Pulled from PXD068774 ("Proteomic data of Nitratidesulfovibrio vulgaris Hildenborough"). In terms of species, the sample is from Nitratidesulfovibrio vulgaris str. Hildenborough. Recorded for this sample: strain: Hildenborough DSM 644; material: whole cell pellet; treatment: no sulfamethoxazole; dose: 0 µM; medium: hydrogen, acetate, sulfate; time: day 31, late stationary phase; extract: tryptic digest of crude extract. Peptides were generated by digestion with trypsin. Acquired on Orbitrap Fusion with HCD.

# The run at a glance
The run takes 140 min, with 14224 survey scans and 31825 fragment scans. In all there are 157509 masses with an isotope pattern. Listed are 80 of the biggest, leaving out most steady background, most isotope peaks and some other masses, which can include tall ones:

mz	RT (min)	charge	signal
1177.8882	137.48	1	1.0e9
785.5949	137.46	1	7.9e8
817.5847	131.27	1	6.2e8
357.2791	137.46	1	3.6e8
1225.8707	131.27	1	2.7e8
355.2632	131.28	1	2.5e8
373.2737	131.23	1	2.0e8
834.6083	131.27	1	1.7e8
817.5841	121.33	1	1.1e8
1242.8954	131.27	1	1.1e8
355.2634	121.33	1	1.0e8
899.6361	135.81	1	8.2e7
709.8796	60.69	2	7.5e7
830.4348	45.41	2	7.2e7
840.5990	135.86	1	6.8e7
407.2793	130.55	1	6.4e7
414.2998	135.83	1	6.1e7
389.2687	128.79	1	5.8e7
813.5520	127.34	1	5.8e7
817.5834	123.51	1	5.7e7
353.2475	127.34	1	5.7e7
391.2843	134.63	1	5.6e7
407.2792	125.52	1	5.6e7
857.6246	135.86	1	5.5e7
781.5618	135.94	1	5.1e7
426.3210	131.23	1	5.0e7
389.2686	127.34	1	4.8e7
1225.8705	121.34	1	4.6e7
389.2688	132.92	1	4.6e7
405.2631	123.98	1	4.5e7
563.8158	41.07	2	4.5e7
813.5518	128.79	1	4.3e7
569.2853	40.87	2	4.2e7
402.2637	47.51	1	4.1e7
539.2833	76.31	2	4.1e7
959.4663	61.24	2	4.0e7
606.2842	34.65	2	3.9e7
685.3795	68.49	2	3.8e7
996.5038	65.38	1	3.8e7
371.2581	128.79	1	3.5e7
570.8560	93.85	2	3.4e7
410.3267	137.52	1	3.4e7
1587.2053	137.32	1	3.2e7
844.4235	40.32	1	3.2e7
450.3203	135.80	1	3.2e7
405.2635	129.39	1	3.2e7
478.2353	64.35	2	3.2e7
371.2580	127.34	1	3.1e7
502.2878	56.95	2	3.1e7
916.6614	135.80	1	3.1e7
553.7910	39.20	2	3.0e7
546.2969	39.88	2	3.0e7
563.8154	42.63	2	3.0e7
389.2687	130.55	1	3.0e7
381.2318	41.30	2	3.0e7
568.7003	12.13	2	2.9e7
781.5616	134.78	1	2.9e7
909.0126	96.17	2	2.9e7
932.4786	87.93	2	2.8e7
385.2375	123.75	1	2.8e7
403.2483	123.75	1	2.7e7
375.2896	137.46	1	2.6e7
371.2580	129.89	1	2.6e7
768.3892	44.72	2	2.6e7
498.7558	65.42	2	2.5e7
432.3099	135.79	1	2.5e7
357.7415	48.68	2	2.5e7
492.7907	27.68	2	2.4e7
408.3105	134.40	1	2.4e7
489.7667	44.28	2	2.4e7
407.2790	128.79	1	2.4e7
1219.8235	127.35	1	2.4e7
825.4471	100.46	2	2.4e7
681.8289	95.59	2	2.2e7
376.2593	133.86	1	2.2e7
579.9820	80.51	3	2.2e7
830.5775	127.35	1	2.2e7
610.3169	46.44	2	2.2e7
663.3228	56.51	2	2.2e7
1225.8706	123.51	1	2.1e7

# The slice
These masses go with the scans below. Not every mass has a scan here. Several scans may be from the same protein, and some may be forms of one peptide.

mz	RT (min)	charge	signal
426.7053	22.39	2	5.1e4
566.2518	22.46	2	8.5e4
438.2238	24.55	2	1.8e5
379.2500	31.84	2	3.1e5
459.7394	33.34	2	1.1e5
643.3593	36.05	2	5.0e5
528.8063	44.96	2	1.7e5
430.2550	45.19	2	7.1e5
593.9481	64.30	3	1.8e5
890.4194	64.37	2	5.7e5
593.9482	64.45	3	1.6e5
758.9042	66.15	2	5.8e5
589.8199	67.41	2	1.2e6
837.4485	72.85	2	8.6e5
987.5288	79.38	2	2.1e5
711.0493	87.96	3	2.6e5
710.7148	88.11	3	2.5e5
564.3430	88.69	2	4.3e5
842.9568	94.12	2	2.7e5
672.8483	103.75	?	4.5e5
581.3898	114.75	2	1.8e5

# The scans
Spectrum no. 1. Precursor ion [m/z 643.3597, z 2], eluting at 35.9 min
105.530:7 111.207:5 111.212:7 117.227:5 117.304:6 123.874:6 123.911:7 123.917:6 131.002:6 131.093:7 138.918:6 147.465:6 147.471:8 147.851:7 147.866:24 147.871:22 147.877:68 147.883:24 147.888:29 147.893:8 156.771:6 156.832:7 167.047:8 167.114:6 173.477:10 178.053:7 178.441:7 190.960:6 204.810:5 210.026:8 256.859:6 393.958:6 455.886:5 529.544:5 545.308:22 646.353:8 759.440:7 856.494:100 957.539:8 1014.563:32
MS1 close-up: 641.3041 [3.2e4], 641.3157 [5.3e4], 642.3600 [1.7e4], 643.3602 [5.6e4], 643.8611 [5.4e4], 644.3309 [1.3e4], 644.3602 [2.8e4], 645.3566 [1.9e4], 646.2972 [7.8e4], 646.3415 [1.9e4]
Peptide call: ASIGTPLTPTATR
Reliability: near certain
Source protein: Formate-dependent phosphoribosylglycinamide formyltransferase (purT, Q72E56)
Peak annotations: {"y(8)": 856.494, "y(10)": 1014.563, "y(5)": 545.308, "y(9)": 957.539, "y(6)": 646.353, "y(7)": 759.440}

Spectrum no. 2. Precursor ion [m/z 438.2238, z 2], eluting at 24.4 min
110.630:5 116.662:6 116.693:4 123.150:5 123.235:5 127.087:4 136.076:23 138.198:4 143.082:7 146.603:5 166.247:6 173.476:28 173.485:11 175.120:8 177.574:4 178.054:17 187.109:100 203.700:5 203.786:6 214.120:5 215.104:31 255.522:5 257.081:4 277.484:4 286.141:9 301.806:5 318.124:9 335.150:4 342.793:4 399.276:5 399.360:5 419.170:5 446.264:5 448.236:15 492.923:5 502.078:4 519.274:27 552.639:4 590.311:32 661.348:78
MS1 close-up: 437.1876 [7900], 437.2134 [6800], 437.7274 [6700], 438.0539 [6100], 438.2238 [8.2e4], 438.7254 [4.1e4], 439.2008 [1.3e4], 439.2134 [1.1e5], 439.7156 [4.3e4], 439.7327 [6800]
Peptide call: DVAAAIC[Carbamidomethyl]R
Reliability: near certain
Source protein: Transaldolase, putative (DVU_1658, Q72BH8)
Peak annotations: {"a(2)": 187.109, "y(6)": 661.348, "y(5)": 590.311, "b(2)": 215.104, "y(4)": 519.274, "y(3)": 448.236, "b(3)": 286.141, "y(2)-NH3": 318.124, "y(1)": 175.120, "int(AA)": 143.082, "int(AAA)": 214.120, "y(2)": 335.150}

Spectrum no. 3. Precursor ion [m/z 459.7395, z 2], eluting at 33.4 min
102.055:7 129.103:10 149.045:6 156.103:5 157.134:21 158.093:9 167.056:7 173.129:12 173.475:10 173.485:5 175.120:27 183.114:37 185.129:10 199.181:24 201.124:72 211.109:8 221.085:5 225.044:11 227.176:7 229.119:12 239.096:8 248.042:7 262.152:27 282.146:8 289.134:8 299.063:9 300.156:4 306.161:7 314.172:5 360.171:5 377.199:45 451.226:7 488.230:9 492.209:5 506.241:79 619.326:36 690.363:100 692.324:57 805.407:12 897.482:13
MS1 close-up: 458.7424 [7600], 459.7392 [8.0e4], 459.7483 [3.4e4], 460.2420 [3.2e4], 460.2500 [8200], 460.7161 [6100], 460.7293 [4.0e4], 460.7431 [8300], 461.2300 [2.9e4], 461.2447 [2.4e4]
Peptide call: EVALEAMR
Reliability: near certain
Source protein: Formate-dependent phosphoribosylglycinamide formyltransferase (purT, Q72E56)
Peak annotations: {"y(6)": 690.363, "y(4)": 506.241, "a(2)": 201.124, "y(3)": 377.199, "y(5)": 619.326, "y(1)": 175.120, "int(AL-CO)": 157.134, "b(2)": 229.119, "int(AL)": 185.129, "y(4)-H2O": 488.230, "y(1)-NH3": 158.093, "y(2)-NH3": 289.134, "b(3)-H2O": 282.146, "b(2)-H2O": 211.109, "a(1)": 102.055, "y(2)": 306.161, "p-NH3++": 451.226, "int(ALE)": 314.172, "y(3)-NH3": 360.171, "b(3)": 300.156}

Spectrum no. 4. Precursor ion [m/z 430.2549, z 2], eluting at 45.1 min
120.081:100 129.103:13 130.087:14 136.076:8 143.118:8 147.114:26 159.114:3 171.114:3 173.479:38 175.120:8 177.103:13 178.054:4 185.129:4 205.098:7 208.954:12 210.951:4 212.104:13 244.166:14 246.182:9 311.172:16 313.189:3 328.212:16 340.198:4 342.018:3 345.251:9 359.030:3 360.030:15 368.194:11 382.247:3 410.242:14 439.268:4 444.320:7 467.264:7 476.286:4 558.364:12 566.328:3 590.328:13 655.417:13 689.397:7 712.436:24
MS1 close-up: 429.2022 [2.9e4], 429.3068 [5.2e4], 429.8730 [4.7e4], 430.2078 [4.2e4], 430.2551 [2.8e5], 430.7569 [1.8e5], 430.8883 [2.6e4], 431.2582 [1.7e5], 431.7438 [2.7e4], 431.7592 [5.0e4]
Peptide call: FGPNVVVK
Reliability: near certain
Source protein: Transaldolase, putative (DVU_1658, Q72BH8)
Peak annotations: {"imm. F": 120.081, "y(1)": 147.114, "y(7)": 712.436, "int(PNV)": 311.172, "y(6)++": 328.212, "y(1)-NH3": 130.087, "int(PNVV)": 410.242, "y(6)": 655.417, "y(1)-H2O": 129.103, "int(PN)": 212.104, "a(2)": 177.103, "y(5)": 558.364, "int(GPNV)": 368.194, "y(2)": 246.182, "y(3)": 345.251, "b(2)": 205.098, "y(4)": 444.320, "int(NVV)": 313.189}

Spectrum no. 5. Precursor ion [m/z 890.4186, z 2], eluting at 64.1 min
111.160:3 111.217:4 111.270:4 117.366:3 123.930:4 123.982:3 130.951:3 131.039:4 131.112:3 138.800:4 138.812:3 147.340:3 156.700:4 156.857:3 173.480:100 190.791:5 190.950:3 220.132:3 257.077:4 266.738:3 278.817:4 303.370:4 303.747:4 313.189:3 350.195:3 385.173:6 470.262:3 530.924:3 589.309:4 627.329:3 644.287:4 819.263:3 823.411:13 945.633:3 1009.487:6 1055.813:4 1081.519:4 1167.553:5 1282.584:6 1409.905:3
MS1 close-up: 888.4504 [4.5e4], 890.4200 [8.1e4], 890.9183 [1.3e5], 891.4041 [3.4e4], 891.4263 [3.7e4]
Peptide call: TPADIDSAWAYAQTGGR
Reliability: very likely
Source protein: Formate-dependent phosphoribosylglycinamide formyltransferase (purT, Q72E56)
Peak annotations: {"y(8)": 823.411, "b(4)": 385.173, "y(12)": 1282.584, "y(9)": 1009.487, "y(11)": 1167.553, "y(6)": 589.309}

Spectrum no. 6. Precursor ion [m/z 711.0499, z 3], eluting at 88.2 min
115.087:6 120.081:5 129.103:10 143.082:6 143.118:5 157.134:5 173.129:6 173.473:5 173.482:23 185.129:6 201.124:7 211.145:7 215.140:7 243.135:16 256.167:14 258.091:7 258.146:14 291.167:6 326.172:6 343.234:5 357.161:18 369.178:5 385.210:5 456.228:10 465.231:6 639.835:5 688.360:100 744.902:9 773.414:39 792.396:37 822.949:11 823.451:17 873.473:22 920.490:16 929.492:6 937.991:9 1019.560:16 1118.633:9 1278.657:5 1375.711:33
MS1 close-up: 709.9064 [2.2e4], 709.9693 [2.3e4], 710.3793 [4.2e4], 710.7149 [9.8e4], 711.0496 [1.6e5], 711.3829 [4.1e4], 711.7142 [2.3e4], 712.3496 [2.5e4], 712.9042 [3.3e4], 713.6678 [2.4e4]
Peptide call: AAIETVGLPC[Carbamidomethyl]VVKPVMSSSGK as its M+1 isotope
Reliability: near certain
Source protein: Formate-dependent phosphoribosylglycinamide formyltransferase (purT, Q72E56)
Peak annotations: {"y(13)++": 688.360, "y(15)++": 773.414, "y(8)": 792.396, "y(13)": 1375.711, "y(17)++": 873.473, "int(PC[Carbamidomethyl]V)": 357.161, "y(16)++ M+1": 823.451, "int(IE)": 243.135, "y(9)": 920.490, "y(10)": 1019.560, "b(3)": 256.167, "int(TVG)": 258.146, "y(16)++": 822.949, "int(PC[Carbamidomethyl]VV)": 456.228, "y(1)-H2O": 129.103, "y(11)": 1118.633, "y(14)++": 744.902, "y(18)++": 937.991, "int(LP)": 211.145, "int(PC[Carbamidomethyl])": 258.091, "int(IE-CO)": 215.140, "int(TV)": 201.124, "a(2)": 115.087, "int(TV-CO)": 173.129, "y(5)": 465.231, "y(3)": 291.167, "b(2)": 143.082, "int(AI)": 185.129, "int(AI-CO)": 157.134, "b(4)": 385.210, "y(12)++": 639.835, "y(12)": 1278.657}

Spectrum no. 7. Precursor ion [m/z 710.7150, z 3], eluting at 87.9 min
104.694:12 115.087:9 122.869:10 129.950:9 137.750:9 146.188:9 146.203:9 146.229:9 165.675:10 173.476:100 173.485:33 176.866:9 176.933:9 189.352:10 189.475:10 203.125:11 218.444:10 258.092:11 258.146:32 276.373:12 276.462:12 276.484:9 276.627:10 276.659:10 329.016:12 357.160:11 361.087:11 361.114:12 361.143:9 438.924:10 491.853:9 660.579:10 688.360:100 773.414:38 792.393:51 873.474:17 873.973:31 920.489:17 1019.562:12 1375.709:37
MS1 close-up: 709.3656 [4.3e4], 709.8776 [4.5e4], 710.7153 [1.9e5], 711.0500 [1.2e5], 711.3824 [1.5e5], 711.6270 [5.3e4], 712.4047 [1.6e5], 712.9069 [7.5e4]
Peptide call: AAIETVGLPC[Carbamidomethyl]VVKPVMSSSGK
Reliability: very likely
Source protein: Formate-dependent phosphoribosylglycinamide formyltransferase (purT, Q72E56)
Peak annotations: {"y(13)++": 688.360, "y(8)": 792.393, "y(15)++": 773.414, "y(13)": 1375.709, "int(TVG)": 258.146, "y(17)++ M+1": 873.973, "y(17)++": 873.474, "y(9)": 920.489, "y(10)": 1019.562, "int(PC[Carbamidomethyl]V)": 357.160, "a(2)": 115.087}

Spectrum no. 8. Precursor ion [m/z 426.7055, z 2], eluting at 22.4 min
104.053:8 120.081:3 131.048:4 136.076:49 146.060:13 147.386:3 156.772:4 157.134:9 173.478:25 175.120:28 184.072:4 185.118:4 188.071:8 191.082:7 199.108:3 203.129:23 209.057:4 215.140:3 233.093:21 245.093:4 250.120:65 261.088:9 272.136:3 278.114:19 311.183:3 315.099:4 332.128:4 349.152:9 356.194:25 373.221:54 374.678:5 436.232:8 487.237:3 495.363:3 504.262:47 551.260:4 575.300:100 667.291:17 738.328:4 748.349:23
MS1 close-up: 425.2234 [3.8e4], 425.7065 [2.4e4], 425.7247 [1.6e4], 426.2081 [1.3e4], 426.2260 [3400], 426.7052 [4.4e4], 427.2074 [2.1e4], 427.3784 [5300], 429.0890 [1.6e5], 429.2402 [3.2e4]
Peptide call: NYAMPTR
Reliability: very likely
Source protein: Transaldolase, putative (DVU_1658, Q72BH8)
Peak annotations: {"y(5)": 575.300, "a(2)": 250.120, "y(3)": 373.221, "imm. Y": 136.076, "y(4)": 504.262, "y(1)": 175.120, "y(3)-NH3": 356.194, "b(2)": 278.114, "b(3)": 349.152, "b(2)-NH3": 261.088, "imm. M": 104.053, "b(3)-NH3": 332.128, "y(4)-NH3": 487.237, "int(PT)": 199.108}

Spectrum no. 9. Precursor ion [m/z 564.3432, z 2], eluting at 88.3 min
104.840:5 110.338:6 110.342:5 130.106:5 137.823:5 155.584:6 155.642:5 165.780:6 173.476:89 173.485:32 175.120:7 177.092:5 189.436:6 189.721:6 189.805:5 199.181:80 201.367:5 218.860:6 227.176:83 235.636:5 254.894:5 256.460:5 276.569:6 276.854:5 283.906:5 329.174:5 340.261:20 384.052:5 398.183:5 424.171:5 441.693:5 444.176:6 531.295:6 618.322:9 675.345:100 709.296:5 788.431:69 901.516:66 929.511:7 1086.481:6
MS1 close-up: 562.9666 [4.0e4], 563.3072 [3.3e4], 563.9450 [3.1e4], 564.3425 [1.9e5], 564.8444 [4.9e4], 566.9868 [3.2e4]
Peptide call: ILLLGSGELGR
Reliability: near certain
Source protein: Formate-dependent phosphoribosylglycinamide formyltransferase (purT, Q72E56)
Peak annotations: {"y(7)": 675.345, "b(2)": 227.176, "a(2)": 199.181, "y(8)": 788.431, "y(9)": 901.516, "b(3)": 340.261, "y(6)": 618.322, "y(1)": 175.120, "y(5)": 531.295, "y(7)-H2O++": 329.174}

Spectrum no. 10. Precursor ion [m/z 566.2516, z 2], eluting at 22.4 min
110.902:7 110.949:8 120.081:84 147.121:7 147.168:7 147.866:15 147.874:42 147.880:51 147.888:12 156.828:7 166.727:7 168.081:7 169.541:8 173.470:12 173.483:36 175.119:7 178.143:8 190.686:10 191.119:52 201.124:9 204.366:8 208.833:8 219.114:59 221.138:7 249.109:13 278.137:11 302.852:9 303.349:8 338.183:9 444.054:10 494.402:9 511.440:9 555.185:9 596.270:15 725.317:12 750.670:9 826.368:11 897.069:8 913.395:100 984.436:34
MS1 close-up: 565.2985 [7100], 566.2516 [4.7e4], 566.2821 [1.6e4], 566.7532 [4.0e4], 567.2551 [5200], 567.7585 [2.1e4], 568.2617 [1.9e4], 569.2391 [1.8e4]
Peptide call: FASTEEEYR
Reliability: near certain
Source protein: Formate-dependent phosphoribosylglycinamide formyltransferase (purT, Q72E56)
Peak annotations: {"y(7)": 913.395, "imm. F": 120.081, "b(2)": 219.114, "a(2)": 191.119, "y(8)": 984.436, "y(4)": 596.270, "y(5)": 725.317, "y(6)": 826.368, "y(2)": 338.183, "y(1)": 175.119}

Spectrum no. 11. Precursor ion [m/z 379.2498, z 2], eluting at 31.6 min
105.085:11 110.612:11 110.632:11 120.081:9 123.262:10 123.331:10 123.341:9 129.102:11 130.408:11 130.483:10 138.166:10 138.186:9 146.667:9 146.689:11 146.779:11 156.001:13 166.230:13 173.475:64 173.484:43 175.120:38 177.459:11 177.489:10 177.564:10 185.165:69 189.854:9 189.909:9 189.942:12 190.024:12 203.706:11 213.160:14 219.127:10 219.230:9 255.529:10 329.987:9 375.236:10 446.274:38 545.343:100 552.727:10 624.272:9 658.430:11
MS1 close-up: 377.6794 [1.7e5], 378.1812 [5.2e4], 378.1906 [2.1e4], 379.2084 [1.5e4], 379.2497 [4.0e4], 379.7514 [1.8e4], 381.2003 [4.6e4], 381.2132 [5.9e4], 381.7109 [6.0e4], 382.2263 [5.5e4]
Peptide call: VIVASIR
Reliability: very likely
Source protein: Transaldolase, putative (DVU_1658, Q72BH8)
Peak annotations: {"y(5)": 545.343, "a(2)": 185.165, "y(1)": 175.120, "y(4)": 446.274, "b(2)": 213.160, "y(6)": 658.430, "y(3)": 375.236}

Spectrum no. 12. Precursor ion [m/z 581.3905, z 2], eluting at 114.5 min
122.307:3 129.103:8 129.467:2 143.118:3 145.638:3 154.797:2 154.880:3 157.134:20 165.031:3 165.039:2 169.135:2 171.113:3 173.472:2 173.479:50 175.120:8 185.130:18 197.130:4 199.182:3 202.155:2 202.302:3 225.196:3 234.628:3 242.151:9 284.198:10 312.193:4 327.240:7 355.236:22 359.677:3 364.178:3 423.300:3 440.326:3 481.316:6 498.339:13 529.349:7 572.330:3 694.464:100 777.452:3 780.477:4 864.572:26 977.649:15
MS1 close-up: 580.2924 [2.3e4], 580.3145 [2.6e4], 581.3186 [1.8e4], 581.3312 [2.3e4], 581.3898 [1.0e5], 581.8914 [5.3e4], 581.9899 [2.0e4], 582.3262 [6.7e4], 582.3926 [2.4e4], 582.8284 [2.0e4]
Peptide call: AILGLPVPLLR
Reliability: near certain
Source protein: Formate-dependent phosphoribosylglycinamide formyltransferase (purT, Q72E56)
Peak annotations: {"y(6)": 694.464, "y(8)": 864.572, "b(4)": 355.236, "a(2)": 157.134, "b(2)": 185.130, "y(9)": 977.649, "y(4)": 498.339, "int(ILG)": 284.198, "y(1)": 175.120, "a(4)": 327.240, "y(4)-NH3": 481.316, "int(PV)": 197.130, "int(LG)": 171.113, "int(LG-CO)": 143.118, "int(VPLL)": 423.300, "int(PV-CO)": 169.135}

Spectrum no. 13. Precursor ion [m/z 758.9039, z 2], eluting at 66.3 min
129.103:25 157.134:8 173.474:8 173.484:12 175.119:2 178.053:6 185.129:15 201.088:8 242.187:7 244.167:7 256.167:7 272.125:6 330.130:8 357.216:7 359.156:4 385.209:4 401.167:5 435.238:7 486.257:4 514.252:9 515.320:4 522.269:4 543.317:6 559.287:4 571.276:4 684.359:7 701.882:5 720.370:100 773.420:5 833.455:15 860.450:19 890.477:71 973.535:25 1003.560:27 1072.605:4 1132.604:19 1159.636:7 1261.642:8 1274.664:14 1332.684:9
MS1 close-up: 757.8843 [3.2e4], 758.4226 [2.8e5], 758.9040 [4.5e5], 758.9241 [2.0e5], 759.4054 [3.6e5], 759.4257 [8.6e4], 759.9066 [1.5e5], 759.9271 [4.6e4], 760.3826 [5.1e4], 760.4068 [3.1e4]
Peptide call: LAAEELGLPTSPYR
Reliability: near certain
Source protein: Formate-dependent phosphoribosylglycinamide formyltransferase (purT, Q72E56)
Peak annotations: {"y(6)": 720.370, "y(8)": 890.477, "y(9)": 1003.560, "y(10)": 1132.604, "b(2)": 185.129, "y(7)": 833.455, "b(5)": 514.252, "y(12)": 1332.684, "int(AE)": 201.088, "y(11)": 1261.642, "int(AEE)": 330.130, "a(2)": 157.134, "b(3)": 256.167, "y(3)": 435.238, "b(7)": 684.359, "int(AAE)": 272.125, "int(AAEE)": 401.167, "b(4)": 385.209, "y(4)": 522.269, "a(5)": 486.257, "y(1)": 175.119}
Probably co-isolated: LKDSVLSTINSNPK/2 at m/z 758.42, with b(2) 242.187, y(2) 244.167, b(3) 357.216, b(5) 543.317, y(5) 559.287, y(7) 773.420, y(8) 860.450, y(9) 973.535, y(10) 1072.605, y(11) 1159.636, y(12) 1274.664

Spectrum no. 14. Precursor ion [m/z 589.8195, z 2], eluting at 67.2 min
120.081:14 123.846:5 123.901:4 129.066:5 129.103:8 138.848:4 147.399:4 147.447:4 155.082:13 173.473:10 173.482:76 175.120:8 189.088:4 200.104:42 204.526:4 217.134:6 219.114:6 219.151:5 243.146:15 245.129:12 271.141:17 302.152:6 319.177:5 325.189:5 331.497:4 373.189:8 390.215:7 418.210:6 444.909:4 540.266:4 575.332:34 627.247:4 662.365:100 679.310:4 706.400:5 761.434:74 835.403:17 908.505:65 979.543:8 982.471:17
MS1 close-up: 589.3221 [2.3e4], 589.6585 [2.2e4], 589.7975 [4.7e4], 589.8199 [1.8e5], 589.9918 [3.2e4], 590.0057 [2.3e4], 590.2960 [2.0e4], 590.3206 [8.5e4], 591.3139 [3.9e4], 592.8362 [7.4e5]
Peptide call: AGAAFVSPFVGR
Reliability: near certain
Source protein: Transaldolase, putative (DVU_1658, Q72BH8)
Peak annotations: {"y(6)": 662.365, "y(7)": 761.434, "y(8)": 908.505, "b(3)": 200.104, "y(5)": 575.332, "b(4)": 271.141, "a(4)": 243.146, "imm. F": 120.081, "int(PF)": 245.129, "y(1)": 175.120, "y(9)": 979.543, "a(5)": 390.215, "b(5)": 418.210, "int(PF-CO)": 217.134, "int(AF)": 219.114, "b(2)": 129.066}

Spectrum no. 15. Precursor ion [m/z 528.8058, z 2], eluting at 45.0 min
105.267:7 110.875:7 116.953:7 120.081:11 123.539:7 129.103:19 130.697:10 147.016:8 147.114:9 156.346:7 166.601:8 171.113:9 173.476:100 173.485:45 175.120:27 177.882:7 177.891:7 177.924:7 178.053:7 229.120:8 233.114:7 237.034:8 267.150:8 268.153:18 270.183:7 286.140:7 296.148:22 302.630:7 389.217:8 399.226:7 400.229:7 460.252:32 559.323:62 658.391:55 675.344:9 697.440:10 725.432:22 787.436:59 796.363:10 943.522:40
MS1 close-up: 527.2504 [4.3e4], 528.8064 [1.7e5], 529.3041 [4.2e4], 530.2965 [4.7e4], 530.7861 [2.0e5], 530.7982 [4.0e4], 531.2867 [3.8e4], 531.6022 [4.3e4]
Peptide call: LGVEVVAVDR
Reliability: near certain
Source protein: Formate-dependent phosphoribosylglycinamide formyltransferase (purT, Q72E56)
Peak annotations: {"y(5)": 559.323, "y(7)": 787.436, "y(6)": 658.391, "y(9)": 943.522, "y(4)": 460.252, "y(1)": 175.120, "b(2)": 171.113, "y(3)": 389.217, "int(VE)": 229.120, "b(3)": 270.183, "b(4)": 399.226, "int(GVE)": 286.140}

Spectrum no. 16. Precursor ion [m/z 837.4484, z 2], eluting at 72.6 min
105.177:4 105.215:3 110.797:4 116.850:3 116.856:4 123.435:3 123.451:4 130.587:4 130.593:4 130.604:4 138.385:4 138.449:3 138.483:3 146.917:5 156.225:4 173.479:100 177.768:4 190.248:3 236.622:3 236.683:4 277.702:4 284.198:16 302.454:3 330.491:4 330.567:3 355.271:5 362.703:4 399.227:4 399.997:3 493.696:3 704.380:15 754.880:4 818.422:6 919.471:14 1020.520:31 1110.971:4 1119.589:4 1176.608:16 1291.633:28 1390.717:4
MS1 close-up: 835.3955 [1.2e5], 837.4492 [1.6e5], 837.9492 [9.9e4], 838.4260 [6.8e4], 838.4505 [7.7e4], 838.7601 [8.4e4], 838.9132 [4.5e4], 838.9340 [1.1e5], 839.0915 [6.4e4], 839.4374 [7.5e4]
Peptide call: LGLVDGVTTNPTLMSR
Reliability: near certain
Source protein: Transaldolase, putative (DVU_1658, Q72BH8)
Peak annotations: {"y(9)": 1020.520, "y(12)": 1291.633, "y(11)": 1176.608, "b(3)": 284.198, "y(6)": 704.380, "y(8)": 919.471, "y(7)": 818.422, "y(10)": 1119.589, "y(13)": 1390.717}

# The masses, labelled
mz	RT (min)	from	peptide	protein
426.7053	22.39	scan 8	NYAMPTR	Transaldolase, putative (Q72BH8)
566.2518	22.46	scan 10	FASTEEEYR	purT
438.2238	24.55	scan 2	DVAAAIC[Carbamidomethyl]R	Transaldolase, putative (Q72BH8)
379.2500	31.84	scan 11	VIVASIR	Transaldolase, putative (Q72BH8)
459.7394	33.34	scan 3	EVALEAMR	purT
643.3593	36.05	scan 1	ASIGTPLTPTATR	purT
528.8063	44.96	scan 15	LGVEVVAVDR	purT
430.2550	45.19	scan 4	FGPNVVVK	Transaldolase, putative (Q72BH8)
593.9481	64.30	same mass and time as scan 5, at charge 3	TPADIDSAWAYAQTGGR	purT
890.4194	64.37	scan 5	TPADIDSAWAYAQTGGR	purT
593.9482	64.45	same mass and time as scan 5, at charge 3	TPADIDSAWAYAQTGGR	purT
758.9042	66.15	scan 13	LAAEELGLPTSPYR	purT
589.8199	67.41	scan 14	AGAAFVSPFVGR	Transaldolase, putative (Q72BH8)
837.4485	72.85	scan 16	LGLVDGVTTNPTLMSR	Transaldolase, putative (Q72BH8)
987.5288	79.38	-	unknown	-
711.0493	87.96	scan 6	AAIETVGLPC[Carbamidomethyl]VVKPVMSSSGK as its M+1 isotope	purT
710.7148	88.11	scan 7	AAIETVGLPC[Carbamidomethyl]VVKPVMSSSGK	purT
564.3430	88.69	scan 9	ILLLGSGELGR	purT
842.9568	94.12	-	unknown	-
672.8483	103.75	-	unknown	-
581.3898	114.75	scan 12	AILGLPVPLLR	purT

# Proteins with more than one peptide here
- Scans 1, 3, 5, 6, 7, 9, 10, 12, 13 and 15: 9 peptides of Formate-dependent phosphoribosylglycinamide formyltransferase (purT, Q72E56). These scans cover residues 2-43, 120-163, 170-186 and 306-316 of its 393 residues.
- Scans 2, 4, 8, 11, 14 and 16: 6 peptides of Transaldolase, putative (DVU_1658, Q72BH8). These scans cover residues 19-34, 41-48, 76-83, 121-132 and 153-166 of its 215 residues.